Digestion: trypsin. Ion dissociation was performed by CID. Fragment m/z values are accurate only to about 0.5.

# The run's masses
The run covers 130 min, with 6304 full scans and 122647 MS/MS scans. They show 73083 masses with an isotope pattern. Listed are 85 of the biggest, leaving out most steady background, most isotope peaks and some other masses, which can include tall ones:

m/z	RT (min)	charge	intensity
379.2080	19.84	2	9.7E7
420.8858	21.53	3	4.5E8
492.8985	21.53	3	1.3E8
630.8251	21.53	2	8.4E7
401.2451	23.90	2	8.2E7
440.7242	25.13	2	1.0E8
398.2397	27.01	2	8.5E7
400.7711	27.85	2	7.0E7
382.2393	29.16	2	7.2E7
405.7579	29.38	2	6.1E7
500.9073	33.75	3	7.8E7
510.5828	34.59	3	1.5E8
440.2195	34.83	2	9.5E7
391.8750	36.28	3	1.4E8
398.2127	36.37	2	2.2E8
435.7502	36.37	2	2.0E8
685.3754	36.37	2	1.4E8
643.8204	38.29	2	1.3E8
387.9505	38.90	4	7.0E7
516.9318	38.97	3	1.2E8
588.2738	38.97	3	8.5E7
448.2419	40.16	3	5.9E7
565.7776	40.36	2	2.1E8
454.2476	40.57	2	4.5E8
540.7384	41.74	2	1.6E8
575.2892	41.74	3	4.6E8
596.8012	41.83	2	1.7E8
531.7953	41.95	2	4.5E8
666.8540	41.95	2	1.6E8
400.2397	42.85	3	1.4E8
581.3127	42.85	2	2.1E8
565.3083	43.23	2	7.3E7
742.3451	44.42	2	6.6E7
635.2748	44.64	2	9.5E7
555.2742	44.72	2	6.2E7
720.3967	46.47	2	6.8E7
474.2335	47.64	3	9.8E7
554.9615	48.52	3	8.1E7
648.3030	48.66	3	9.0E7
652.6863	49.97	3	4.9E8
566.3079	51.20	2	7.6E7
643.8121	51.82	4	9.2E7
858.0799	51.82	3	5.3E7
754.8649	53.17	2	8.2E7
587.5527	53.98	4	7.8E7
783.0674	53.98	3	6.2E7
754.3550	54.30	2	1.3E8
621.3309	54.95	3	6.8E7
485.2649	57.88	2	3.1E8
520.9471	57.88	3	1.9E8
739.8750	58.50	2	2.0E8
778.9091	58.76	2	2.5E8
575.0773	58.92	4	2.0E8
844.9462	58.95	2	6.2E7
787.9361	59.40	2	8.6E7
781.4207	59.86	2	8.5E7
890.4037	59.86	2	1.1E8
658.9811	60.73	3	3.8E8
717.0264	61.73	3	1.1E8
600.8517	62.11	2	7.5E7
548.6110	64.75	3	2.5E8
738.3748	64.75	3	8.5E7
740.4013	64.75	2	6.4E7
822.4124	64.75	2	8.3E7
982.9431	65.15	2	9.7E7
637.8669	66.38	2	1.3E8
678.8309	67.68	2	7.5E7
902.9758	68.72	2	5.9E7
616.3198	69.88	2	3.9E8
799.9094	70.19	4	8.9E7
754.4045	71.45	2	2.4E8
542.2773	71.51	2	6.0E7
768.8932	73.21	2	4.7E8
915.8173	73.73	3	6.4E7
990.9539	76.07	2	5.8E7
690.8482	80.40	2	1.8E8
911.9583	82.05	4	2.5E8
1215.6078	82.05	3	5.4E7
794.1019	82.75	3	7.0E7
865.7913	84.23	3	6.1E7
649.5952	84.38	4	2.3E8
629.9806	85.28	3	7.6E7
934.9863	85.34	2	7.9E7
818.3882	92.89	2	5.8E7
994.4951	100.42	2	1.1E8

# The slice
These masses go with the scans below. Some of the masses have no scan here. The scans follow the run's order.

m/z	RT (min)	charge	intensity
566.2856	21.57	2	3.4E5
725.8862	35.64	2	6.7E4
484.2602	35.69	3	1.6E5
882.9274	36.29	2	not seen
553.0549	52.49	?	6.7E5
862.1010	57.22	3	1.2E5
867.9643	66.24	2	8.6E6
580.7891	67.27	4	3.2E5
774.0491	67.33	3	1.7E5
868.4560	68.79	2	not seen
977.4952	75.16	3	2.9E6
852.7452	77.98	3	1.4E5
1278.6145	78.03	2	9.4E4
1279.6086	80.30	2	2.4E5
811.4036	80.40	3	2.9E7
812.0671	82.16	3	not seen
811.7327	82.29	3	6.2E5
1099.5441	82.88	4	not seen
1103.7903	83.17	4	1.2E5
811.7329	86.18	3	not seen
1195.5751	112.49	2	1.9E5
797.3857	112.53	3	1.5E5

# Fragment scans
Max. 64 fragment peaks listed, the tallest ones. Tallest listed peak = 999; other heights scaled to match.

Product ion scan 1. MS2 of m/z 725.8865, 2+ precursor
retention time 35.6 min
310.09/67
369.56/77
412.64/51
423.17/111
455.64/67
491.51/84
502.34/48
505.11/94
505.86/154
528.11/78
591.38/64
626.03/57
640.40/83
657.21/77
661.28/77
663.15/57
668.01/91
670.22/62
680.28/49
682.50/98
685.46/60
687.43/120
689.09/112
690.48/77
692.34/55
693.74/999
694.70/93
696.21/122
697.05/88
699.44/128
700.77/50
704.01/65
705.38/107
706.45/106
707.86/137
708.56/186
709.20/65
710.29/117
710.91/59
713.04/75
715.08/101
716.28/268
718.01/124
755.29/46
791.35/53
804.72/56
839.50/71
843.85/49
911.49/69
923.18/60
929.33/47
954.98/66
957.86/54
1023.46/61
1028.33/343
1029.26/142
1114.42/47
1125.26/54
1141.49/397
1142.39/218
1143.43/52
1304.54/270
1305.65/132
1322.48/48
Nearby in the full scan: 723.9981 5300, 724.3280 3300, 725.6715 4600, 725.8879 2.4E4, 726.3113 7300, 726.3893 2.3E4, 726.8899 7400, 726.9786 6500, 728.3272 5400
Top candidate: RNQENISSVLYK
Certainty: confident
Fragment matches:
310.09/67 y(2)
369.56/77 unassigned
412.64/51 unassigned
423.17/111 y(3)
455.64/67 unassigned
491.51/84 unassigned
502.34/48 unassigned
505.11/94 y(4)-NH3
505.86/154 unassigned
528.11/78 b(4)
591.38/64 unassigned
626.03/57 unassigned
640.40/83 unassigned
657.21/77 unassigned
661.28/77 unassigned
663.15/57 unassigned
668.01/91 unassigned
670.22/62 unassigned
680.28/49 unassigned
682.50/98 unassigned
685.46/60 unassigned
687.43/120 unassigned
689.09/112 unassigned
690.48/77 unassigned
692.34/55 unassigned
693.74/999 unassigned
694.70/93 unassigned
696.21/122 y(6)
697.05/88 unassigned
699.44/128 unassigned
700.77/50 unassigned
704.01/65 unassigned
705.38/107 unassigned
706.45/106 unassigned
707.86/137 unassigned
708.56/186 unassigned
709.20/65 unassigned
710.29/117 unassigned
710.91/59 unassigned
713.04/75 unassigned
715.08/101 unassigned
716.28/268 unassigned
718.01/124 unassigned
755.29/46 b(6)
791.35/53 y(7)-H2O
804.72/56 unassigned
839.50/71 unassigned
843.85/49 unassigned
911.49/69 unassigned
923.18/60 unassigned
929.33/47 b(8)
954.98/66 unassigned
957.86/54 unassigned
1023.46/61 unassigned
1028.33/343 b(9)
1029.26/142 b(9)+i
1114.42/47 unassigned
1125.26/54 unassigned
1141.49/397 b(10)
1142.39/218 b(10)+i
1143.43/52 unassigned
1304.54/270 b(11)
1305.65/132 b(11)+i
1322.48/48 unassigned

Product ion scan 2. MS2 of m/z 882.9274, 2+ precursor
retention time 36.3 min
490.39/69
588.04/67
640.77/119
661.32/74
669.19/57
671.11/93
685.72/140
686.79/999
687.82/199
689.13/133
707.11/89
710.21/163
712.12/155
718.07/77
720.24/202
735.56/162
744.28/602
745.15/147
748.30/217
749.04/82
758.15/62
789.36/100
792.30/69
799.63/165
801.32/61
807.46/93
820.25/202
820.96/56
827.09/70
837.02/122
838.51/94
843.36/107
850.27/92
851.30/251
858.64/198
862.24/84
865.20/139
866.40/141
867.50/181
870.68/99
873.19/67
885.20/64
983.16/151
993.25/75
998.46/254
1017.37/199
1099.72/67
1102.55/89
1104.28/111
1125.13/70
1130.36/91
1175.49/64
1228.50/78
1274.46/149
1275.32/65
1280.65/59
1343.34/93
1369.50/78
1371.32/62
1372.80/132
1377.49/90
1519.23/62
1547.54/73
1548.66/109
Top candidate: YNN(+0.98)GSTELHSSSVGLAK
Certainty: fairly confident
Fragment matches:
490.39/69 unassigned
588.04/67 unassigned
640.77/119 unassigned
661.32/74 y(7)
669.19/57 unassigned
671.11/93 unassigned
685.72/140 unassigned
686.79/999 y(14)^2
687.82/199 unassigned
689.13/133 unassigned
707.11/89 unassigned
710.21/163 unassigned
712.12/155 unassigned
718.07/77 unassigned
720.24/202 unassigned
735.56/162 unassigned
744.28/602 y(15)^2
745.15/147 unassigned
748.30/217 y(8)
749.04/82 b(7)-H2O
758.15/62 unassigned
789.36/100 unassigned
792.30/69 y(16)-H2O^2
799.63/165 unassigned
801.32/61 unassigned
807.46/93 unassigned
820.25/202 unassigned
820.96/56 unassigned
827.09/70 unassigned
837.02/122 unassigned
838.51/94 unassigned
843.36/107 unassigned
850.27/92 unassigned
851.30/251 unassigned
858.64/198 unassigned
862.24/84 b(8)-H2O
865.20/139 unassigned
866.40/141 unassigned
867.50/181 y(9)-H2O
870.68/99 unassigned
873.19/67 unassigned
885.20/64 unassigned
983.16/151 unassigned
993.25/75 unassigned
998.46/254 y(10)
1017.37/199 b(9)
1099.72/67 unassigned
1102.55/89 unassigned
1104.28/111 b(10)
1125.13/70 unassigned
1130.36/91 unassigned
1175.49/64 unassigned
1228.50/78 y(12)
1274.46/149 unassigned
1275.32/65 unassigned
1280.65/59 unassigned
1343.34/93 unassigned
1369.50/78 unassigned
1371.32/62 unassigned
1372.80/132 y(14)
1377.49/90 b(13)
1519.23/62 unassigned
1547.54/73 b(15)
1548.66/109 unassigned

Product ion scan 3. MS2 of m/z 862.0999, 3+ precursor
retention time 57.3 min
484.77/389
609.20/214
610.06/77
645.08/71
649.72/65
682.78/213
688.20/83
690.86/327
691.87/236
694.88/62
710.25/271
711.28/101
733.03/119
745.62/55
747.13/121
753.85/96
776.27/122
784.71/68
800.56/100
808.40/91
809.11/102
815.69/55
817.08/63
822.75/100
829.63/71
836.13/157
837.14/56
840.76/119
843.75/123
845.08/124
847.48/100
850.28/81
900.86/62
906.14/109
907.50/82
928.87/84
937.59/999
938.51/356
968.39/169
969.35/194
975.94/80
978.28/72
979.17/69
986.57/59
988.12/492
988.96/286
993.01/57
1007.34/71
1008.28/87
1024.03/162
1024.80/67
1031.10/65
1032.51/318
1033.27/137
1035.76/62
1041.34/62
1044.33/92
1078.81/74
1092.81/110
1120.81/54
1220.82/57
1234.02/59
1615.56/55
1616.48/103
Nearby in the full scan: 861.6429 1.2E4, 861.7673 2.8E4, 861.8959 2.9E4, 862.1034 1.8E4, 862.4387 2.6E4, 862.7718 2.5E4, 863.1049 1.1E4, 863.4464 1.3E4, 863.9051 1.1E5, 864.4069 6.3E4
Top candidate: DSPPLVTPPQSPPSSQPPAMTQAPR as its M+1 isotope
Certainty: leaning
Fragment matches:
484.77/389 y(9)^2
609.20/214 b(6)
610.06/77 b(6)+i
645.08/71 unassigned
649.72/65 unassigned
682.78/213 unassigned
688.20/83 unassigned
690.86/327 unassigned
691.87/236 unassigned
694.88/62 unassigned
710.25/271 b(7)
711.28/101 b(7)+i
733.03/119 y(14)^2
745.62/55 unassigned
747.13/121 unassigned
753.85/96 unassigned
776.27/122 y(15)^2
784.71/68 unassigned
800.56/100 unassigned
808.40/91 b(16)^2
809.11/102 unassigned
815.69/55 unassigned
817.08/63 unassigned
822.75/100 unassigned
829.63/71 unassigned
836.13/157 unassigned
837.14/56 unassigned
840.76/119 y(16)^2
843.75/123 unassigned
845.08/124 unassigned
847.48/100 unassigned
850.28/81 unassigned
900.86/62 unassigned
906.14/109 unassigned
907.50/82 unassigned
928.87/84 unassigned
937.59/999 y(18)^2
938.51/356 unassigned
968.39/169 y(9)
969.35/194 unassigned
975.94/80 unassigned
978.28/72 unassigned
979.17/69 unassigned
986.57/59 unassigned
988.12/492 y(19)^2
988.96/286 unassigned
993.01/57 unassigned
1007.34/71 unassigned
1008.28/87 unassigned
1024.03/162 unassigned
1024.80/67 unassigned
1031.10/65 unassigned
1032.51/318 b(10)
1033.27/137 unassigned
1035.76/62 unassigned
1041.34/62 unassigned
1044.33/92 unassigned
1078.81/74 unassigned
1092.81/110 unassigned
1120.81/54 b(22)^2
1220.82/57 unassigned
1234.02/59 unassigned
1615.56/55 b(16)
1616.48/103 unassigned

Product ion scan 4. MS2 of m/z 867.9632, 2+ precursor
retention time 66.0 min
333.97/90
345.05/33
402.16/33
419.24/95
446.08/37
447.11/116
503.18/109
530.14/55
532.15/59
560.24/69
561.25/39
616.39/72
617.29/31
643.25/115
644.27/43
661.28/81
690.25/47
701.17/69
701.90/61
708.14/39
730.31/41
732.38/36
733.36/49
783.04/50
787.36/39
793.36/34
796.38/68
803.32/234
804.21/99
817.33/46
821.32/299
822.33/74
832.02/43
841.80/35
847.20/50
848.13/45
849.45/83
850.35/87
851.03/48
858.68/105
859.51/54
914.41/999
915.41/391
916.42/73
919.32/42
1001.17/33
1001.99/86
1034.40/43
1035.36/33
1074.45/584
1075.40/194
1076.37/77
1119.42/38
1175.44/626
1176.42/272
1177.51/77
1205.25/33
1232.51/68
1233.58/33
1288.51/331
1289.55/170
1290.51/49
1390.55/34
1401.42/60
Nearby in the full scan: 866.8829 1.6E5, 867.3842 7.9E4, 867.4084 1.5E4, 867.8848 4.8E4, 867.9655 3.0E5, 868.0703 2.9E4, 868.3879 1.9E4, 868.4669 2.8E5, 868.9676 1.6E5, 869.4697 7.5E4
Top candidate: LGYILTC(+57.02)PSNLGTGLR
Certainty: confident
Fragment matches:
333.97/90 b(3)
345.05/33 y(3)
402.16/33 unassigned
419.24/95 a(4)
446.08/37 y(4)
447.11/116 b(4)
503.18/109 y(5)
530.14/55 unassigned
532.15/59 a(5)
560.24/69 b(5)
561.25/39 unassigned
616.39/72 y(6)
617.29/31 y(6)+i
643.25/115 b(6)-H2O
644.27/43 unassigned
661.28/81 b(6)
690.25/47 unassigned
701.17/69 unassigned
701.90/61 unassigned
708.14/39 unassigned
730.31/41 y(7)
732.38/36 unassigned
733.36/49 unassigned
783.04/50 unassigned
787.36/39 unassigned
793.36/34 a(7)
796.38/68 unassigned
803.32/234 b(7)-H2O
804.21/99 b(7)-H2O+i
817.33/46 y(8)
821.32/299 b(7)
822.33/74 b(7)+i
832.02/43 unassigned
841.80/35 unassigned
847.20/50 unassigned
848.13/45 unassigned
849.45/83 unassigned
850.35/87 unassigned
851.03/48 unassigned
858.68/105 precursor-H2O^2
859.51/54 unassigned
914.41/999 y(9)
915.41/391 y(9)+i
916.42/73 unassigned
919.32/42 unassigned
1001.17/33 unassigned
1001.99/86 unassigned
1034.40/43 unassigned
1035.36/33 unassigned
1074.45/584 y(10)
1075.40/194 y(10)+i
1076.37/77 unassigned
1119.42/38 b(10)
1175.44/626 y(11)
1176.42/272 y(11)+i
1177.51/77 unassigned
1205.25/33 unassigned
1232.51/68 b(11)
1233.58/33 b(11)+i
1288.51/331 y(12)
1289.55/170 unassigned
1290.51/49 unassigned
1390.55/34 b(13)
1401.42/60 unassigned

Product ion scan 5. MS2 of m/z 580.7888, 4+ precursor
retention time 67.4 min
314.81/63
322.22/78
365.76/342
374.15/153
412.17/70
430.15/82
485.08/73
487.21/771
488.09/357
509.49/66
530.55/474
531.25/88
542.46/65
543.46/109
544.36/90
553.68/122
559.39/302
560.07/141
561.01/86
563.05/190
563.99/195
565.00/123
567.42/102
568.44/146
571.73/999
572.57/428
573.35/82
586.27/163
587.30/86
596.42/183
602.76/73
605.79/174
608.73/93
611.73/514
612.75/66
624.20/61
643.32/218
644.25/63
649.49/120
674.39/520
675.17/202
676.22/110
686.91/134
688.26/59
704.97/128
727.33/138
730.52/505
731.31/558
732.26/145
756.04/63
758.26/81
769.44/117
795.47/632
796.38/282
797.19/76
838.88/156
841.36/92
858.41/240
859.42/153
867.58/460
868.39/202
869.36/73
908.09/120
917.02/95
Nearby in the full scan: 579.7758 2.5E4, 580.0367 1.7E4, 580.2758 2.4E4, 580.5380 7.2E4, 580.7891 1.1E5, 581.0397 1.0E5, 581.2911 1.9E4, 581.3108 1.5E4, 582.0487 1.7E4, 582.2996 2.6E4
Top candidate: TREGN(+0.98)DLYHEMIESGVINLK as its M+1 isotope
Certainty: fairly confident
Fragment matches:
314.81/63 unassigned
322.22/78 y(6)^2
365.76/342 y(7)^2
374.15/153 y(3)
412.17/70 unassigned
430.15/82 unassigned
485.08/73 unassigned
487.21/771 y(4)
488.09/357 unassigned
509.49/66 unassigned
530.55/474 b(13)^3
531.25/88 unassigned
542.46/65 unassigned
543.46/109 unassigned
544.36/90 unassigned
553.68/122 unassigned
559.39/302 unassigned
560.07/141 unassigned
561.01/86 unassigned
563.05/190 unassigned
563.99/195 unassigned
565.00/123 unassigned
567.42/102 unassigned
568.44/146 unassigned
571.73/999 unassigned
572.57/428 unassigned
573.35/82 unassigned
586.27/163 y(5)
587.30/86 unassigned
596.42/183 unassigned
602.76/73 unassigned
605.79/174 unassigned
608.73/93 b(10)^2
611.73/514 b(16)^3
612.75/66 unassigned
624.20/61 unassigned
643.32/218 y(6)
644.25/63 y(6)+i
649.49/120 unassigned
674.39/520 b(11)^2 or b(6)
675.17/202 unassigned
676.22/110 unassigned
686.91/134 unassigned
688.26/59 y(18)^3
704.97/128 unassigned
727.33/138 unassigned
730.52/505 y(7)
731.31/558 b(12)^2
732.26/145 unassigned
756.04/63 unassigned
758.26/81 unassigned
769.44/117 unassigned
795.47/632 b(13)^2
796.38/282 unassigned
797.19/76 unassigned
838.88/156 b(14)^2
841.36/92 unassigned
858.41/240 unassigned
859.42/153 unassigned
867.58/460 b(15)^2
868.39/202 unassigned
869.36/73 unassigned
908.09/120 unassigned
917.02/95 b(16)^2

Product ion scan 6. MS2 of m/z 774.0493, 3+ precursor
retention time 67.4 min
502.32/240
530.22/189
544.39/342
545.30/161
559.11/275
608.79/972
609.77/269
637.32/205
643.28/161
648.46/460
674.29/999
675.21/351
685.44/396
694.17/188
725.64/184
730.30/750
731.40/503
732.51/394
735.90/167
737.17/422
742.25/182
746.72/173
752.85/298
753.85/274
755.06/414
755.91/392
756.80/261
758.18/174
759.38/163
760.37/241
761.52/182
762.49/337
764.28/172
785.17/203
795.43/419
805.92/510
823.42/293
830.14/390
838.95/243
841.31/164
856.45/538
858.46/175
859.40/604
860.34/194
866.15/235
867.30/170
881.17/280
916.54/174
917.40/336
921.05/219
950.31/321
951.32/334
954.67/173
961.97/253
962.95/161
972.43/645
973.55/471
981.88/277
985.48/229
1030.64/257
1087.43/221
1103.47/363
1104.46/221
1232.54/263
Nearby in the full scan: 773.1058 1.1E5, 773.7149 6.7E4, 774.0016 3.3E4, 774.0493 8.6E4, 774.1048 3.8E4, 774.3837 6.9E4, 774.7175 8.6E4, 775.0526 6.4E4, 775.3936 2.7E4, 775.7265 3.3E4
Top candidate: TREGN(+0.98)DLYHEMIESGVINLK as its M+1 isotope
Certainty: fairly confident
Fragment matches:
502.32/240 unassigned
530.22/189 unassigned
544.39/342 b(9)^2
545.30/161 unassigned
559.11/275 b(5)
608.79/972 b(10)^2
609.77/269 unassigned
637.32/205 unassigned
643.28/161 y(6)
648.46/460 unassigned
674.29/999 b(11)^2
675.21/351 unassigned
685.44/396 y(12)^2
694.17/188 unassigned
725.64/184 unassigned
730.30/750 y(7)
731.40/503 unassigned
732.51/394 unassigned
735.90/167 unassigned
737.17/422 unassigned
742.25/182 unassigned
746.72/173 unassigned
752.85/298 unassigned
753.85/274 unassigned
755.06/414 unassigned
755.91/392 unassigned
756.80/261 unassigned
758.18/174 unassigned
759.38/163 unassigned
760.37/241 unassigned
761.52/182 unassigned
762.49/337 unassigned
764.28/172 unassigned
785.17/203 unassigned
795.43/419 b(13)^2
805.92/510 unassigned
823.42/293 y(14)^2
830.14/390 unassigned
838.95/243 b(14)^2
841.31/164 unassigned
856.45/538 unassigned
858.46/175 b(15)-H2O^2
859.40/604 y(8)
860.34/194 y(8)+i
866.15/235 unassigned
867.30/170 unassigned
881.17/280 y(15)^2
916.54/174 unassigned
917.40/336 b(16)^2
921.05/219 unassigned
950.31/321 b(8)
951.32/334 unassigned
954.67/173 unassigned
961.97/253 unassigned
962.95/161 unassigned
972.43/645 y(9)
973.55/471 unassigned
981.88/277 unassigned
985.48/229 unassigned
1030.64/257 b(18)^2
1087.43/221 b(9) or b(19)^2
1103.47/363 y(10)
1104.46/221 y(10)+i
1232.54/263 y(11)

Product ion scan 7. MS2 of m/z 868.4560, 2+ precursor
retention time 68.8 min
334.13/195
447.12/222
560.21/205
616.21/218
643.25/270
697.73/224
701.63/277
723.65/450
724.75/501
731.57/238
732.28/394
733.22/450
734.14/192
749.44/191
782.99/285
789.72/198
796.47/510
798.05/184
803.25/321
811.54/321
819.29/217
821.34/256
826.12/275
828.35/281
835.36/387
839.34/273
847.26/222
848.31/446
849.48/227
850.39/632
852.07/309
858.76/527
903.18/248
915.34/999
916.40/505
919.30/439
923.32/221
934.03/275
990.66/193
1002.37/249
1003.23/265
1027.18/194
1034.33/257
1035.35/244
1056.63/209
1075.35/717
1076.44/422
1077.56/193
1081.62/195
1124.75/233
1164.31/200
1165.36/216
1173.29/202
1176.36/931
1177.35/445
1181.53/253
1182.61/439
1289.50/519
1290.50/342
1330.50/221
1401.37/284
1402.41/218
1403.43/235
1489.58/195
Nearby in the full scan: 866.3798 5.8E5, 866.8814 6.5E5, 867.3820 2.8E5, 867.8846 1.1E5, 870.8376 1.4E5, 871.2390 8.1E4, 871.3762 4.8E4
Relative to scan 4, this peptide measures about 0.99 Da heavier. The peaks in common include that scan's b(3), b(4), b(5), b(7) and y(6).
Top candidate: LGYILTC(+57.02)PSN(+0.98)LGTGLR
Certainty: fairly confident
Fragment matches:
334.13/195 b(3)
447.12/222 b(4)
560.21/205 b(5)
616.21/218 y(6)
643.25/270 b(6)-H2O
697.73/224 unassigned
701.63/277 unassigned
723.65/450 unassigned
724.75/501 unassigned
731.57/238 unassigned
732.28/394 unassigned
733.22/450 unassigned
734.14/192 unassigned
749.44/191 unassigned
782.99/285 unassigned
789.72/198 unassigned
796.47/510 unassigned
798.05/184 unassigned
803.25/321 b(7)-H2O
811.54/321 unassigned
819.29/217 unassigned
821.34/256 b(7)
826.12/275 unassigned
828.35/281 unassigned
835.36/387 unassigned
839.34/273 unassigned
847.26/222 unassigned
848.31/446 unassigned
849.48/227 unassigned
850.39/632 unassigned
852.07/309 unassigned
858.76/527 unassigned
903.18/248 unassigned
915.34/999 y(9)
916.40/505 y(9)+i
919.30/439 unassigned
923.32/221 unassigned
934.03/275 unassigned
990.66/193 unassigned
1002.37/249 unassigned
1003.23/265 unassigned
1027.18/194 unassigned
1034.33/257 unassigned
1035.35/244 unassigned
1056.63/209 unassigned
1075.35/717 y(10)
1076.44/422 y(10)+i
1077.56/193 unassigned
1081.62/195 unassigned
1124.75/233 unassigned
1164.31/200 unassigned
1165.36/216 unassigned
1173.29/202 unassigned
1176.36/931 y(11)
1177.35/445 y(11)+i
1181.53/253 unassigned
1182.61/439 unassigned
1289.50/519 y(12)
1290.50/342 unassigned
1330.50/221 unassigned
1401.37/284 unassigned
1402.41/218 unassigned
1403.43/235 unassigned
1489.58/195 unassigned

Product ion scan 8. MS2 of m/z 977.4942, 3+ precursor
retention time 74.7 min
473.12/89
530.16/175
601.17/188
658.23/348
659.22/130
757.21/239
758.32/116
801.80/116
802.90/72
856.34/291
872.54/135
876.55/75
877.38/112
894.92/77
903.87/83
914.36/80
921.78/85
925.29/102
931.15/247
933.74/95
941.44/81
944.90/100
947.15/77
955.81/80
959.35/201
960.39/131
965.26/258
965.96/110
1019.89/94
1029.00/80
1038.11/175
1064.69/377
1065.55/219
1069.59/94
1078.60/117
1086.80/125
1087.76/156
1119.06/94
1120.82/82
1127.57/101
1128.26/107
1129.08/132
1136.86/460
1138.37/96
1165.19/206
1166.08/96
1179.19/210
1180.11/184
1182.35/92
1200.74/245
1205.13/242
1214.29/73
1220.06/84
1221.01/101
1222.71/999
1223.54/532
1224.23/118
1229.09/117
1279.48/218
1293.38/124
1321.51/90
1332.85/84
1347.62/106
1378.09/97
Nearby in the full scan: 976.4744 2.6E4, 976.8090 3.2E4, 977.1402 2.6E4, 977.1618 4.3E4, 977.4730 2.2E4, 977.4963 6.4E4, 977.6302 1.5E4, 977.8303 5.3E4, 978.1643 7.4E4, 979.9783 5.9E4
Top candidate: VSDAISTQYPVVDHEFDAVVVGAGGAGLR as its M+1 isotope
Certainty: fairly confident
Fragment matches:
473.12/89 y(5)
530.16/175 y(6)
601.17/188 y(7)
658.23/348 y(8)
659.22/130 y(8)+i
757.21/239 y(9) or b(14)^2
758.32/116 unassigned
801.80/116 unassigned
802.90/72 unassigned
856.34/291 y(10)
872.54/135 unassigned
876.55/75 unassigned
877.38/112 unassigned
894.92/77 b(16)^2
903.87/83 unassigned
914.36/80 unassigned
921.78/85 unassigned
925.29/102 unassigned
931.15/247 unassigned
933.74/95 unassigned
941.44/81 unassigned
944.90/100 unassigned
947.15/77 unassigned
955.81/80 unassigned
959.35/201 unassigned
960.39/131 unassigned
965.26/258 b(9)
965.96/110 unassigned
1019.89/94 unassigned
1029.00/80 unassigned
1038.11/175 unassigned
1064.69/377 y(21)^2
1065.55/219 unassigned
1069.59/94 unassigned
1078.60/117 unassigned
1086.80/125 b(20)^2
1087.76/156 unassigned
1119.06/94 unassigned
1120.82/82 unassigned
1127.57/101 b(21)-H2O^2
1128.26/107 unassigned
1129.08/132 unassigned
1136.86/460 b(21)^2
1138.37/96 unassigned
1165.19/206 b(22)^2
1166.08/96 unassigned
1179.19/210 y(23)^2
1180.11/184 unassigned
1182.35/92 unassigned
1200.74/245 b(23)^2
1205.13/242 unassigned
1214.29/73 unassigned
1220.06/84 b(24)-H2O^2
1221.01/101 unassigned
1222.71/999 y(24)^2
1223.54/532 unassigned
1224.23/118 unassigned
1229.09/117 b(24)^2
1279.48/218 y(25)^2
1293.38/124 unassigned
1321.51/90 b(27)^2
1332.85/84 unassigned
1347.62/106 unassigned
1378.09/97 b(28)^2

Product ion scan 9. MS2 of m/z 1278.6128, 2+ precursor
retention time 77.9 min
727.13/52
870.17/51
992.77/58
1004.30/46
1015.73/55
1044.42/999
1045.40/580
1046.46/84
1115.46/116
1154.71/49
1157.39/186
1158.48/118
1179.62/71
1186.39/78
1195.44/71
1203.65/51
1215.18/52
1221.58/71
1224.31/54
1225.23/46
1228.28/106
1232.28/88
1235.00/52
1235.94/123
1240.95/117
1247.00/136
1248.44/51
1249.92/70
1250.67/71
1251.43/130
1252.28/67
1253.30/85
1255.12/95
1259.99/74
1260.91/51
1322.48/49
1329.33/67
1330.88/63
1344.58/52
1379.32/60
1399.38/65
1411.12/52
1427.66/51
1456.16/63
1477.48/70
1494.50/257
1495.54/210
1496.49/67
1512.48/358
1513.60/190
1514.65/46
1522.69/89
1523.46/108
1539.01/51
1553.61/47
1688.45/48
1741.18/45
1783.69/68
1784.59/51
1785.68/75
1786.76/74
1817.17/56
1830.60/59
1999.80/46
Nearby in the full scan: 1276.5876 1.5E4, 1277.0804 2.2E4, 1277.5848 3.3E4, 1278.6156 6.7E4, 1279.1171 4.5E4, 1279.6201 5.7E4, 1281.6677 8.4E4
Top candidate: AGAGEVNGDVGDEDLLPGYLNDIPR
Certainty: fairly confident
Fragment matches:
727.13/52 y(6)
870.17/51 b(10)
992.77/58 unassigned
1004.30/46 unassigned
1015.73/55 unassigned
1044.42/999 y(9)
1045.40/580 y(9)+i
1046.46/84 unassigned
1115.46/116 unassigned
1154.71/49 unassigned
1157.39/186 y(10)
1158.48/118 y(10)+i
1179.62/71 unassigned
1186.39/78 unassigned
1195.44/71 unassigned
1203.65/51 unassigned
1215.18/52 unassigned
1221.58/71 unassigned
1224.31/54 unassigned
1225.23/46 unassigned
1228.28/106 unassigned
1232.28/88 unassigned
1235.00/52 unassigned
1235.94/123 unassigned
1240.95/117 unassigned
1247.00/136 unassigned
1248.44/51 unassigned
1249.92/70 unassigned
1250.67/71 unassigned
1251.43/130 unassigned
1252.28/67 unassigned
1253.30/85 unassigned
1255.12/95 unassigned
1259.99/74 unassigned
1260.91/51 unassigned
1322.48/49 unassigned
1329.33/67 unassigned
1330.88/63 unassigned
1344.58/52 unassigned
1379.32/60 unassigned
1399.38/65 b(15)
1411.12/52 unassigned
1427.66/51 unassigned
1456.16/63 unassigned
1477.48/70 unassigned
1494.50/257 b(16)-H2O
1495.54/210 unassigned
1496.49/67 unassigned
1512.48/358 b(16)
1513.60/190 b(16)+i
1514.65/46 unassigned
1522.69/89 unassigned
1523.46/108 unassigned
1539.01/51 unassigned
1553.61/47 unassigned
1688.45/48 unassigned
1741.18/45 unassigned
1783.69/68 unassigned
1784.59/51 unassigned
1785.68/75 y(16)
1786.76/74 y(16)+i
1817.17/56 unassigned
1830.60/59 unassigned
1999.80/46 unassigned

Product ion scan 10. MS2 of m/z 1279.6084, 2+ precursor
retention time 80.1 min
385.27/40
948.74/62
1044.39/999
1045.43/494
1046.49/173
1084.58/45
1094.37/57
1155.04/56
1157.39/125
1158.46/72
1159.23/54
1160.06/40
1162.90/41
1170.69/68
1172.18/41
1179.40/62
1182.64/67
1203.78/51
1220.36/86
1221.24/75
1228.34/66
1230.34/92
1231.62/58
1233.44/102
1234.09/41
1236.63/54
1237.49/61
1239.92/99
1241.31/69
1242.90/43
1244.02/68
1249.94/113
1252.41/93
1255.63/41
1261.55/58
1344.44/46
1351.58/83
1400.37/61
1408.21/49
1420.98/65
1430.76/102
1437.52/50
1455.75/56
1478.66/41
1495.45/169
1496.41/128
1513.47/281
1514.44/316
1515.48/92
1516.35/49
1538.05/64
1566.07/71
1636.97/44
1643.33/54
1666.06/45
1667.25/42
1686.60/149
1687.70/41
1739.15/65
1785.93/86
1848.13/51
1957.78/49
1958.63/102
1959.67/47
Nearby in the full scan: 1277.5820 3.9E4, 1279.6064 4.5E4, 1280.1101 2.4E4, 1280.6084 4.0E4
Top candidate: AGAGEVN(+0.98)GDVGDEDLLPGYLNDIPR as its M+1 isotope
Certainty: leaning
Fragment matches:
385.27/40 y(3)
948.74/62 unassigned
1044.39/999 y(9)
1045.43/494 y(9)+i
1046.49/173 unassigned
1084.58/45 unassigned
1094.37/57 unassigned
1155.04/56 unassigned
1157.39/125 y(10)
1158.46/72 y(10)+i
1159.23/54 unassigned
1160.06/40 unassigned
1162.90/41 unassigned
1170.69/68 unassigned
1172.18/41 b(13)
1179.40/62 y(22)^2
1182.64/67 unassigned
1203.78/51 unassigned
1220.36/86 unassigned
1221.24/75 unassigned
1228.34/66 unassigned
1230.34/92 unassigned
1231.62/58 unassigned
1233.44/102 unassigned
1234.09/41 unassigned
1236.63/54 unassigned
1237.49/61 unassigned
1239.92/99 unassigned
1241.31/69 unassigned
1242.90/43 unassigned
1244.02/68 unassigned
1249.94/113 unassigned
1252.41/93 y(11)-H2O
1255.63/41 unassigned
1261.55/58 unassigned
1344.44/46 unassigned
1351.58/83 unassigned
1400.37/61 b(15)
1408.21/49 unassigned
1420.98/65 unassigned
1430.76/102 unassigned
1437.52/50 unassigned
1455.75/56 unassigned
1478.66/41 unassigned
1495.45/169 b(16)-H2O
1496.41/128 unassigned
1513.47/281 b(16)
1514.44/316 y(13)
1515.48/92 y(13)+i
1516.35/49 unassigned
1538.05/64 unassigned
1566.07/71 unassigned
1636.97/44 unassigned
1643.33/54 unassigned
1666.06/45 unassigned
1667.25/42 unassigned
1686.60/149 y(15)
1687.70/41 y(15)+i
1739.15/65 unassigned
1785.93/86 y(16)
1848.13/51 unassigned
1957.78/49 y(18)
1958.63/102 unassigned
1959.67/47 unassigned

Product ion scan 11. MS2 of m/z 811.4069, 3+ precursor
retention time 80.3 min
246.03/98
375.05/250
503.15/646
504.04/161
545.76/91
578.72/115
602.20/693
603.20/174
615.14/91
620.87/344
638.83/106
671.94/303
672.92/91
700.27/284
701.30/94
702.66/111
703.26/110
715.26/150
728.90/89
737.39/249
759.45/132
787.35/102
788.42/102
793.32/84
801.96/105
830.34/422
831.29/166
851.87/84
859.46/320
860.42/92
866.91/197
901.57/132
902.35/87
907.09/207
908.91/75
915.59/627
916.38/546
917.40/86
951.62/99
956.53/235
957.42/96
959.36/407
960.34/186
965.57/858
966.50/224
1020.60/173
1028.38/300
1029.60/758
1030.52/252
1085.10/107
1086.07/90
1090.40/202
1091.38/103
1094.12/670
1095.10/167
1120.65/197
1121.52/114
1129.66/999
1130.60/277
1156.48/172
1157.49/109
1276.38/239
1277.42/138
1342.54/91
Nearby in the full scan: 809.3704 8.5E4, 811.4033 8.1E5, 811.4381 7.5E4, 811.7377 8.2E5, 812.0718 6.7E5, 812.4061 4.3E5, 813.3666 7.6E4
Top candidate: KLETDISQIQGEMEDIVQEAR
Certainty: confident
Fragment matches:
246.03/98 y(2)
375.05/250 y(3)
503.15/646 y(4)
504.04/161 y(4)+i
545.76/91 y(9)^2
578.72/115 b(10)^2
602.20/693 y(5)
603.20/174 y(5)+i
615.14/91 unassigned
620.87/344 unassigned
638.83/106 y(11)^2
671.94/303 b(12)^2
672.92/91 unassigned
700.27/284 b(6)
701.30/94 b(6)+i
702.66/111 y(12)^2
703.26/110 unassigned
715.26/150 y(6)
728.90/89 unassigned
737.39/249 b(13)^2
759.45/132 y(13)^2
787.35/102 b(7)
788.42/102 unassigned
793.32/84 unassigned
801.96/105 b(14)^2
830.34/422 y(7)
831.29/166 y(7)+i
851.87/84 unassigned
859.46/320 b(15)^2
860.42/92 unassigned
866.91/197 y(15)^2
901.57/132 unassigned
902.35/87 unassigned
907.09/207 unassigned
908.91/75 unassigned
915.59/627 b(16)^2
916.38/546 unassigned
917.40/86 unassigned
951.62/99 unassigned
956.53/235 b(17)-H2O^2
957.42/96 unassigned
959.36/407 y(8)
960.34/186 y(8)+i
965.57/858 b(17)^2
966.50/224 unassigned
1020.60/173 b(18)-H2O^2
1028.38/300 b(9)
1029.60/758 b(18)^2
1030.52/252 unassigned
1085.10/107 b(19)-H2O^2
1086.07/90 unassigned
1090.40/202 y(9)
1091.38/103 y(9)+i
1094.12/670 b(19)^2
1095.10/167 unassigned
1120.65/197 b(20)-H2O^2
1121.52/114 unassigned
1129.66/999 b(20)^2
1130.60/277 unassigned
1156.48/172 b(10)
1157.49/109 b(10)+i
1276.38/239 y(11)
1277.42/138 y(11)+i
1342.54/91 b(12)

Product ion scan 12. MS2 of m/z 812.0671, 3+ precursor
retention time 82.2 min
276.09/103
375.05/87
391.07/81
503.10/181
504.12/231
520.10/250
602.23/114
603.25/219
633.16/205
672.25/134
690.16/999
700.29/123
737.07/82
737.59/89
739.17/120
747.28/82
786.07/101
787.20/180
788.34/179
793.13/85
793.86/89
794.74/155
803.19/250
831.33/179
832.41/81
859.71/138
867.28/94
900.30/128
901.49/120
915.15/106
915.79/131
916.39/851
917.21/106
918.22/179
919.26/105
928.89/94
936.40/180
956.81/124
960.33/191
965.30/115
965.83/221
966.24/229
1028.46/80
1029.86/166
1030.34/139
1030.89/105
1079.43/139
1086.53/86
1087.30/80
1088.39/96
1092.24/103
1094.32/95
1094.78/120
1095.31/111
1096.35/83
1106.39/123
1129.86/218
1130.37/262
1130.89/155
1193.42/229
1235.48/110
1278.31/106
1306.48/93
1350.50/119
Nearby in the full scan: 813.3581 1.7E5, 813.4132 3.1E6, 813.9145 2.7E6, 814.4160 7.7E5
Top candidate: KLETDISQIQGEMEDIVQ(+0.98)EAR as its M+1 isotope
Certainty: fairly confident
Fragment matches:
276.09/103 unassigned
375.05/87 y(3)
391.07/81 unassigned
503.10/181 unassigned
504.12/231 y(4)
520.10/250 unassigned
602.23/114 unassigned
603.25/219 y(5)
633.16/205 unassigned
672.25/134 a(6) or b(12)^2
690.16/999 unassigned
700.29/123 b(6)
737.07/82 unassigned
737.59/89 b(13)^2
739.17/120 unassigned
747.28/82 unassigned
786.07/101 unassigned
787.20/180 unassigned
788.34/179 unassigned
793.13/85 unassigned
793.86/89 unassigned
794.74/155 unassigned
803.19/250 unassigned
831.33/179 y(7)
832.41/81 y(7)+i
859.71/138 unassigned
867.28/94 y(15)^2
900.30/128 unassigned
901.49/120 unassigned
915.15/106 unassigned
915.79/131 unassigned
916.39/851 b(16)^2
917.21/106 unassigned
918.22/179 unassigned
919.26/105 unassigned
928.89/94 unassigned
936.40/180 unassigned
956.81/124 unassigned
960.33/191 y(8)
965.30/115 b(17)^2
965.83/221 unassigned
966.24/229 unassigned
1028.46/80 b(9)
1029.86/166 b(18)^2
1030.34/139 unassigned
1030.89/105 unassigned
1079.43/139 unassigned
1086.53/86 unassigned
1087.30/80 unassigned
1088.39/96 unassigned
1092.24/103 unassigned
1094.32/95 b(19)^2
1094.78/120 unassigned
1095.31/111 unassigned
1096.35/83 unassigned
1106.39/123 unassigned
1129.86/218 b(20)^2
1130.37/262 unassigned
1130.89/155 unassigned
1193.42/229 unassigned
1235.48/110 unassigned
1278.31/106 unassigned
1306.48/93 unassigned
1350.50/119 unassigned

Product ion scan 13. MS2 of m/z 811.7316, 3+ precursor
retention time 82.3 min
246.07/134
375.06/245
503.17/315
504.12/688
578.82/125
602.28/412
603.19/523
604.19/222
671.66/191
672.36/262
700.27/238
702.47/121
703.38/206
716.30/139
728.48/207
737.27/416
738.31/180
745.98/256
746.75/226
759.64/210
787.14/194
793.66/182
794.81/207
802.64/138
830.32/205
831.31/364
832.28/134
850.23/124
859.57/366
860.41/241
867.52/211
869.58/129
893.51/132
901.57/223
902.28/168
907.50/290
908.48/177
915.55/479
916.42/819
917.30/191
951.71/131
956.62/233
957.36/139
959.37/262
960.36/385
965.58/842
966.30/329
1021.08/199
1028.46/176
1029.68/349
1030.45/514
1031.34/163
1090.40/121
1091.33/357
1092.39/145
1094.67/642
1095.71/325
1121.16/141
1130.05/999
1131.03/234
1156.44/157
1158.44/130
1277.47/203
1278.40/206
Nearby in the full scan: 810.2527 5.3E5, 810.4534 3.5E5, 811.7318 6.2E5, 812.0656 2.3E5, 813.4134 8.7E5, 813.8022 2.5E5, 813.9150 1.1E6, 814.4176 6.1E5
Against scan 11, this peptide measures about 0.97 Da heavier. Recurring here: that scan's b(12)^2, b(13)^2, b(15)^2, b(17)^2, b(20)^2, y(2), y(3) and y(13)^2.
Top candidate: KLETDISQIQGEMEDIVQ(+0.98)EAR
Certainty: fairly confident
Fragment matches:
246.07/134 y(2)
375.06/245 y(3)
503.17/315 unassigned
504.12/688 y(4)
578.82/125 b(10)^2
602.28/412 unassigned
603.19/523 y(5)
604.19/222 y(5)+i
671.66/191 b(12)^2
672.36/262 unassigned
700.27/238 b(6)
702.47/121 unassigned
703.38/206 y(12)^2
716.30/139 y(6)
728.48/207 b(13)-H2O^2
737.27/416 b(13)^2
738.31/180 unassigned
745.98/256 unassigned
746.75/226 unassigned
759.64/210 y(13)^2
787.14/194 unassigned
793.66/182 unassigned
794.81/207 unassigned
802.64/138 unassigned
830.32/205 unassigned
831.31/364 y(7)
832.28/134 y(7)+i
850.23/124 unassigned
859.57/366 b(15)^2
860.41/241 unassigned
867.52/211 y(15)^2
869.58/129 unassigned
893.51/132 unassigned
901.57/223 unassigned
902.28/168 unassigned
907.50/290 unassigned
908.48/177 unassigned
915.55/479 unassigned
916.42/819 b(16)^2
917.30/191 unassigned
951.71/131 unassigned
956.62/233 unassigned
957.36/139 unassigned
959.37/262 unassigned
960.36/385 y(8)
965.58/842 b(17)^2
966.30/329 unassigned
1021.08/199 b(18)-H2O^2
1028.46/176 b(9)
1029.68/349 unassigned
1030.45/514 b(18)^2
1031.34/163 unassigned
1090.40/121 unassigned
1091.33/357 y(9)
1092.39/145 y(9)+i
1094.67/642 b(19)^2
1095.71/325 unassigned
1121.16/141 b(20)-H2O^2
1130.05/999 b(20)^2
1131.03/234 unassigned
1156.44/157 b(10)
1158.44/130 unassigned
1277.47/203 y(11)
1278.40/206 y(11)+i

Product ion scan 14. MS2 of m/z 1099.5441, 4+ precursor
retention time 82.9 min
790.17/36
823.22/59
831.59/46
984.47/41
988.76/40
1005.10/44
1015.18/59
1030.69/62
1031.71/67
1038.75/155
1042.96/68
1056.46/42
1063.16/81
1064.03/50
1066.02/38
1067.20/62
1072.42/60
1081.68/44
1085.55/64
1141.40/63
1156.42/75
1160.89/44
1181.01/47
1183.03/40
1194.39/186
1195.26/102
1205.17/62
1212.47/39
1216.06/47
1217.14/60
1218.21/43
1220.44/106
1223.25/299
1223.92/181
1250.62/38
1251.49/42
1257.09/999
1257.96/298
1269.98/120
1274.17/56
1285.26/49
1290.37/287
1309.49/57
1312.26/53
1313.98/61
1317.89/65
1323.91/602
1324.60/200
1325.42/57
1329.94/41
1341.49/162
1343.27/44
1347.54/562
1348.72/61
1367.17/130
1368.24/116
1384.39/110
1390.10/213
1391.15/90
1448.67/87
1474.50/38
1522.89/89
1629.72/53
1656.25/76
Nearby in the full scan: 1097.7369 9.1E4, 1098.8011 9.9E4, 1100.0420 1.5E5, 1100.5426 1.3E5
Top candidate: LNQATVTSNRPGLFYGQC(+57.02)SEIC(+57.02)GSNHSFMPIVLEMVPLK
Certainty: fairly confident
Fragment matches:
790.17/36 unassigned
823.22/59 unassigned
831.59/46 unassigned
984.47/41 unassigned
988.76/40 unassigned
1005.10/44 unassigned
1015.18/59 unassigned
1030.69/62 unassigned
1031.71/67 unassigned
1038.75/155 unassigned
1042.96/68 unassigned
1056.46/42 unassigned
1063.16/81 unassigned
1064.03/50 unassigned
1066.02/38 unassigned
1067.20/62 unassigned
1072.42/60 unassigned
1081.68/44 unassigned
1085.55/64 b(10)
1141.40/63 unassigned
1156.42/75 unassigned
1160.89/44 unassigned
1181.01/47 unassigned
1183.03/40 unassigned
1194.39/186 y(31)^3 or y(21)^2
1195.26/102 unassigned
1205.17/62 unassigned
1212.47/39 unassigned
1216.06/47 unassigned
1217.14/60 unassigned
1218.21/43 unassigned
1220.44/106 unassigned
1223.25/299 y(32)^3
1223.92/181 unassigned
1250.62/38 unassigned
1251.49/42 unassigned
1257.09/999 y(33)^3
1257.96/298 unassigned
1269.98/120 y(11)
1274.17/56 unassigned
1285.26/49 unassigned
1290.37/287 y(34)^3
1309.49/57 unassigned
1312.26/53 unassigned
1313.98/61 unassigned
1317.89/65 unassigned
1323.91/602 y(35)^3
1324.60/200 unassigned
1325.42/57 unassigned
1329.94/41 unassigned
1341.49/162 unassigned
1343.27/44 unassigned
1347.54/562 y(36)^3
1348.72/61 unassigned
1367.17/130 y(24)^2
1368.24/116 unassigned
1384.39/110 unassigned
1390.10/213 y(37)^3
1391.15/90 unassigned
1448.67/87 y(25)^2
1474.50/38 unassigned
1522.89/89 unassigned
1629.72/53 unassigned
1656.25/76 unassigned

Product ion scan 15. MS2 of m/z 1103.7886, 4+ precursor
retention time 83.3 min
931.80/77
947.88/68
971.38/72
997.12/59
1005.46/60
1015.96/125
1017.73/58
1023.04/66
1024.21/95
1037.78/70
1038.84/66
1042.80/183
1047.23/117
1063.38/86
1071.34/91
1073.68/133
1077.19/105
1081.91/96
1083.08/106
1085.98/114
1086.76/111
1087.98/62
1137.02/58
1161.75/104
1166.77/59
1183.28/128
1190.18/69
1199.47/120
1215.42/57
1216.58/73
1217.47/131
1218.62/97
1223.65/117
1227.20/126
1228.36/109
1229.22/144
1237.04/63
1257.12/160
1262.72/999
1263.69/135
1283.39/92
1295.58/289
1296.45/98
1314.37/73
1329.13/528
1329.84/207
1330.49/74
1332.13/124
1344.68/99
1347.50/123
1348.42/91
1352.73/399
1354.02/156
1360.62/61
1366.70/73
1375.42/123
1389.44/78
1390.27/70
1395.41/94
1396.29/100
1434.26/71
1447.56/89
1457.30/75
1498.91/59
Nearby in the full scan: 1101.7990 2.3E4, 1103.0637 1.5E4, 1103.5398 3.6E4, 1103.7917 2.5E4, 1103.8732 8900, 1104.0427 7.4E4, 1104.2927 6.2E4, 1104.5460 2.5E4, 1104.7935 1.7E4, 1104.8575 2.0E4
Top candidate: LNQATVTSNRPGLFYGQC(+57.02)SEIC(+57.02)GSNHSFMPIVLEM(+15.99)VPLK as its M+1 isotope
Certainty: doubtful
Other candidates: LNQATVTSNRPGLFYGQC(+57.02)SEIC(+57.02)GSN(+0.98)HSFMPIVLEM(+15.99)VPLK, doubtful; LNQATVTSNRPGLFYGQ(+0.98)C(+57.02)SEIC(+57.02)GSNHSFMPIVLEM(+15.99)VPLK, doubtful
Fragment matches, taking the likeliest candidate:
931.80/77 unassigned
947.88/68 unassigned
971.38/72 unassigned
997.12/59 unassigned
1005.46/60 unassigned
1015.96/125 unassigned
1017.73/58 unassigned
1023.04/66 unassigned
1024.21/95 unassigned
1037.78/70 unassigned
1038.84/66 unassigned
1042.80/183 unassigned
1047.23/117 unassigned
1063.38/86 unassigned
1071.34/91 unassigned
1073.68/133 unassigned
1077.19/105 unassigned
1081.91/96 unassigned
1083.08/106 unassigned
1085.98/114 unassigned
1086.76/111 unassigned
1087.98/62 unassigned
1137.02/58 unassigned
1161.75/104 unassigned
1166.77/59 unassigned
1183.28/128 unassigned
1190.18/69 unassigned
1199.47/120 unassigned
1215.42/57 unassigned
1216.58/73 unassigned
1217.47/131 unassigned
1218.62/97 unassigned
1223.65/117 unassigned
1227.20/126 unassigned
1228.36/109 unassigned
1229.22/144 unassigned
1237.04/63 unassigned
1257.12/160 unassigned
1262.72/999 y(33)^3
1263.69/135 unassigned
1283.39/92 unassigned
1295.58/289 y(34)^3
1296.45/98 unassigned
1314.37/73 unassigned
1329.13/528 y(35)^3
1329.84/207 unassigned
1330.49/74 unassigned
1332.13/124 unassigned
1344.68/99 unassigned
1347.50/123 unassigned
1348.42/91 unassigned
1352.73/399 b(13)
1354.02/156 unassigned
1360.62/61 unassigned
1366.70/73 unassigned
1375.42/123 y(24)^2
1389.44/78 unassigned
1390.27/70 unassigned
1395.41/94 unassigned
1396.29/100 unassigned
1434.26/71 unassigned
1447.56/89 unassigned
1457.30/75 unassigned
1498.91/59 unassigned

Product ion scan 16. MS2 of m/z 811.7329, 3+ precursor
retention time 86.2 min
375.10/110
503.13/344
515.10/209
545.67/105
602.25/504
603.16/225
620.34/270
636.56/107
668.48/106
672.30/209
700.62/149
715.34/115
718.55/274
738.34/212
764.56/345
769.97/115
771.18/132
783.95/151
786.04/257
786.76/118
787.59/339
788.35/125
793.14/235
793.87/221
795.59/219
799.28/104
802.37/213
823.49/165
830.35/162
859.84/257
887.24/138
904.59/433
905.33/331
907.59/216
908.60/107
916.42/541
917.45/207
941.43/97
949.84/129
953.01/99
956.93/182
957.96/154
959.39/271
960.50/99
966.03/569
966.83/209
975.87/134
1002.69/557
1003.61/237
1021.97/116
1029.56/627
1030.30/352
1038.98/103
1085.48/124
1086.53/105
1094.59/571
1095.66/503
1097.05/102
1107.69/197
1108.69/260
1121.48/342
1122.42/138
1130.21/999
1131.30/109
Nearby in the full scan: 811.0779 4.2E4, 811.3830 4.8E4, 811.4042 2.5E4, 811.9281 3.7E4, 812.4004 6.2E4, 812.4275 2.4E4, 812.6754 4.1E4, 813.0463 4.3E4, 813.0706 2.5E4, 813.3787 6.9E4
Same precursor as scan 13, but 4 min later. A modification may sit on another residue here, which would move the fragments between the two sites. The peaks in common include that scan's b(15)^2, b(17)^2, b(18)^2, b(19)^2, b(20)^2 and y(3).
Top candidate: KLETDISQ(+0.98)IQGEMEDIVQEAR
Certainty: leaning
Other candidates: KLETDISQIQ(+0.98)GEMEDIVQEAR, doubtful
The peaks do not settle the modification site.
Fragment matches, taking the likeliest candidate:
375.10/110 y(3)
503.13/344 y(4)
515.10/209 unassigned
545.67/105 unassigned
602.25/504 y(5)
603.16/225 y(5)+i
620.34/270 unassigned
636.56/107 unassigned
668.48/106 unassigned
672.30/209 b(12)^2 or a(6)
700.62/149 unassigned
715.34/115 y(6)
718.55/274 unassigned
738.34/212 unassigned
764.56/345 unassigned
769.97/115 unassigned
771.18/132 unassigned
783.95/151 unassigned
786.04/257 unassigned
786.76/118 unassigned
787.59/339 b(7)
788.35/125 unassigned
793.14/235 unassigned
793.87/221 unassigned
795.59/219 unassigned
799.28/104 unassigned
802.37/213 b(14)^2
823.49/165 unassigned
830.35/162 y(7)
859.84/257 b(15)^2
887.24/138 unassigned
904.59/433 unassigned
905.33/331 unassigned
907.59/216 unassigned
908.60/107 unassigned
916.42/541 b(8) or b(16)^2
917.45/207 unassigned
941.43/97 y(8)-H2O
949.84/129 unassigned
953.01/99 unassigned
956.93/182 unassigned
957.96/154 unassigned
959.39/271 y(8)
960.50/99 y(8)+i
966.03/569 b(17)^2
966.83/209 unassigned
975.87/134 unassigned
1002.69/557 unassigned
1003.61/237 unassigned
1021.97/116 unassigned
1029.56/627 b(9)
1030.30/352 b(18)^2
1038.98/103 unassigned
1085.48/124 unassigned
1086.53/105 unassigned
1094.59/571 b(19)^2
1095.66/503 unassigned
1097.05/102 unassigned
1107.69/197 unassigned
1108.69/260 unassigned
1121.48/342 unassigned
1122.42/138 unassigned
1130.21/999 b(20)^2
1131.30/109 unassigned

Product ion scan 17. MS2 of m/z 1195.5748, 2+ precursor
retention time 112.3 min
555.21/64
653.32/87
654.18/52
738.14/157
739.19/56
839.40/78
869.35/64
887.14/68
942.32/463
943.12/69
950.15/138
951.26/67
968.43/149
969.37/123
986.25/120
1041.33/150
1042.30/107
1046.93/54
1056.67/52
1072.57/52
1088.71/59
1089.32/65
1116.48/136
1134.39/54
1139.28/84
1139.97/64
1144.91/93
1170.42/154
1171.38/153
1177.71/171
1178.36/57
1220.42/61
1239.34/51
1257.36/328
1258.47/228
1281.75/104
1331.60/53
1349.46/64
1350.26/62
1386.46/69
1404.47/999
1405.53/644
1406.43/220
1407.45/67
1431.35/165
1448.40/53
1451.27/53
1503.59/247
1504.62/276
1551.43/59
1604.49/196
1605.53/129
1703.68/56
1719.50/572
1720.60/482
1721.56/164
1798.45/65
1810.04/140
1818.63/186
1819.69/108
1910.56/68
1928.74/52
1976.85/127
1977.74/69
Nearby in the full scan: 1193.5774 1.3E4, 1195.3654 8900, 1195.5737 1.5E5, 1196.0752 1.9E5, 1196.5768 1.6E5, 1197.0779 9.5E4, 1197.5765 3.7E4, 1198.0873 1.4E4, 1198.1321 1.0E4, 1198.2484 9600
Top candidate: VNAEGTVDTVFSEVCTYLDSLK
Certainty: confident
Fragment matches:
555.21/64 b(6)-NH3
653.32/87 b(7)-H2O
654.18/52 unassigned
738.14/157 y(6)
739.19/56 y(6)+i
839.40/78 y(7)
869.35/64 b(9)-H2O
887.14/68 b(9)
942.32/463 y(8)
943.12/69 unassigned
950.15/138 unassigned
951.26/67 unassigned
968.43/149 b(10)-H2O
969.37/123 unassigned
986.25/120 b(10)
1041.33/150 y(9)
1042.30/107 y(9)+i
1046.93/54 unassigned
1056.67/52 unassigned
1072.57/52 unassigned
1088.71/59 unassigned
1089.32/65 unassigned
1116.48/136 b(11)-NH3
1134.39/54 unassigned
1139.28/84 unassigned
1139.97/64 unassigned
1144.91/93 unassigned
1170.42/154 y(10)
1171.38/153 unassigned
1177.71/171 unassigned
1178.36/57 unassigned
1220.42/61 b(12)
1239.34/51 y(11)-H2O
1257.36/328 y(11)
1258.47/228 y(11)+i
1281.75/104 unassigned
1331.60/53 b(13)-H2O
1349.46/64 b(13)
1350.26/62 unassigned
1386.46/69 y(12)-H2O
1404.47/999 y(12)
1405.53/644 y(12)+i
1406.43/220 unassigned
1407.45/67 unassigned
1431.35/165 b(14)-NH3
1448.40/53 b(14)
1451.27/53 unassigned
1503.59/247 y(13)
1504.62/276 y(13)+i
1551.43/59 b(15)
1604.49/196 y(14)
1605.53/129 y(14)+i
1703.68/56 unassigned
1719.50/572 y(15)
1720.60/482 y(15)+i
1721.56/164 unassigned
1798.45/65 b(17)-NH3
1810.04/140 unassigned
1818.63/186 y(16)
1819.69/108 y(16)+i
1910.56/68 b(18)-H2O
1928.74/52 b(18)
1976.85/127 y(18)
1977.74/69 y(18)+i

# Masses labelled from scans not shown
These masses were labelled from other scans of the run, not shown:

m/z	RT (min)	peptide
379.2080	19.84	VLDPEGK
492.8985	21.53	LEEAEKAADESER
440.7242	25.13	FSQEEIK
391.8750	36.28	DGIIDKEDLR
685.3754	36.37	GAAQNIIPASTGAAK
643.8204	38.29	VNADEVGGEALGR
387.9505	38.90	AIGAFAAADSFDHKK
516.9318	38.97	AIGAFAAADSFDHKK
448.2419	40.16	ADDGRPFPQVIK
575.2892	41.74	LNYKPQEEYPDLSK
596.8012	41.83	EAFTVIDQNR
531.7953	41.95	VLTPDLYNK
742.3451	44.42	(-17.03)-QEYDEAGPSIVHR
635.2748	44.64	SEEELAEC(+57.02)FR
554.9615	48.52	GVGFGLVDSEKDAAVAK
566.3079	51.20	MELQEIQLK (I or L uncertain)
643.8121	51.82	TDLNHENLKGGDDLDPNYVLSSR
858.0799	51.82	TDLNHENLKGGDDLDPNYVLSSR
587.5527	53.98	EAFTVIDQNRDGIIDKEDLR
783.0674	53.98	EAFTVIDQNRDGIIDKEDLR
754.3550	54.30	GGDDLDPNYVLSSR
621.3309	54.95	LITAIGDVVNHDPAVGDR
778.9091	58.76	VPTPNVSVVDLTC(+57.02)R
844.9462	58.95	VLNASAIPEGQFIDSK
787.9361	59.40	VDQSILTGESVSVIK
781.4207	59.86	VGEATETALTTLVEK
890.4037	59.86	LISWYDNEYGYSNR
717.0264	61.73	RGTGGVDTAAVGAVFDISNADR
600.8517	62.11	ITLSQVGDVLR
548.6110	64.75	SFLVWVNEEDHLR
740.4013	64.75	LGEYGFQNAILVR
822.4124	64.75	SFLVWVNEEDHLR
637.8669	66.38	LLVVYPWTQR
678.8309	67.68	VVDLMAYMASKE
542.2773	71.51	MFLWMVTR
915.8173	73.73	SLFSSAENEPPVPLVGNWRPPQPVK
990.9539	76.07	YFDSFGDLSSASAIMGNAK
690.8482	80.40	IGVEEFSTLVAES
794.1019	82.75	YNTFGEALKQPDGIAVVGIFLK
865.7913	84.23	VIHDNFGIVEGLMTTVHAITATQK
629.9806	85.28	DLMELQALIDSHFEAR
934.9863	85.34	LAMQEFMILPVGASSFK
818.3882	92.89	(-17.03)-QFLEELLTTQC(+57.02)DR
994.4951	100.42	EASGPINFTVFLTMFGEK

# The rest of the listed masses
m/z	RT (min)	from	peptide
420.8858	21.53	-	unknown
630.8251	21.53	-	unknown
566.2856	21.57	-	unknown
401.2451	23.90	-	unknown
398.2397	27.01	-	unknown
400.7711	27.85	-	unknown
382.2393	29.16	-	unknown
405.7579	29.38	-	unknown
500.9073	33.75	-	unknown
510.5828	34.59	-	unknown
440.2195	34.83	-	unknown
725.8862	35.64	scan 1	RNQENISSVLYK
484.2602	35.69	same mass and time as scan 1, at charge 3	RNQENISSVLYK
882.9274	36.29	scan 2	YNN(+0.98)GSTELHSSSVGLAK
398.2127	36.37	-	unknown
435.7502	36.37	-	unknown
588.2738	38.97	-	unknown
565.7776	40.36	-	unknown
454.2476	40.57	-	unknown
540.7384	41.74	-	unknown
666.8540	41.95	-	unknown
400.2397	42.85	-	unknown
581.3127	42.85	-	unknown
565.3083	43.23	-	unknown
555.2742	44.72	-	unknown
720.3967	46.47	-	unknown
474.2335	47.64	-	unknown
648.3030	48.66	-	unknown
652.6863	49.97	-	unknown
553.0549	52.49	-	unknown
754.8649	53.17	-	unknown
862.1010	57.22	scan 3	DSPPLVTPPQSPPSSQPPAMTQAPR as its M+1 isotope (uncertain)
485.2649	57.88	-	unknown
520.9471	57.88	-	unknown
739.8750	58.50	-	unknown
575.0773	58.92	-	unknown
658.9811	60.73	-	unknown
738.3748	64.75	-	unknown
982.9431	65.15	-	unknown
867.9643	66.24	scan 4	LGYILTC(+57.02)PSNLGTGLR
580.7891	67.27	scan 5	TREGN(+0.98)DLYHEMIESGVINLK as its M+1 isotope
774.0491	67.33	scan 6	TREGN(+0.98)DLYHEMIESGVINLK as its M+1 isotope
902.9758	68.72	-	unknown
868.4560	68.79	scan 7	LGYILTC(+57.02)PSN(+0.98)LGTGLR
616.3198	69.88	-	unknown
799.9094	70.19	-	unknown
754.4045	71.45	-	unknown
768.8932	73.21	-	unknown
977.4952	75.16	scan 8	VSDAISTQYPVVDHEFDAVVVGAGGAGLR as its M+1 isotope
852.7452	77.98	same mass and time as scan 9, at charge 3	AGAGEVNGDVGDEDLLPGYLNDIPR
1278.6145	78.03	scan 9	AGAGEVNGDVGDEDLLPGYLNDIPR
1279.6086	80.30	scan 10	AGAGEVN(+0.98)GDVGDEDLLPGYLNDIPR as its M+1 isotope (uncertain)
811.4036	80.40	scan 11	KLETDISQIQGEMEDIVQEAR
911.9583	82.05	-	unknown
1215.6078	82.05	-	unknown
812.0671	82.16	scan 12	KLETDISQIQGEMEDIVQ(+0.98)EAR as its M+1 isotope
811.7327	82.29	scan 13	KLETDISQIQGEMEDIVQ(+0.98)EAR
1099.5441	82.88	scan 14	LNQATVTSNRPGLFYGQC(+57.02)SEIC(+57.02)GSNHSFMPIVLEMVPLK
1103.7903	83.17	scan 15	LNQATVTSNRPGLFYGQC(+57.02)SEIC(+57.02)GSNHSFMPIVLEM(+15.99)VPLK as its M+1 isotope (only a guess)
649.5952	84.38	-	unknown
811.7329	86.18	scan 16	KLETDISQ(+0.98)IQGEMEDIVQEAR (uncertain)
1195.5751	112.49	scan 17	VNAEGTVDTVFSEVCTYLDSLK
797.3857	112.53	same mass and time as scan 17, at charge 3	VNAEGTVDTVFSEVCTYLDSLK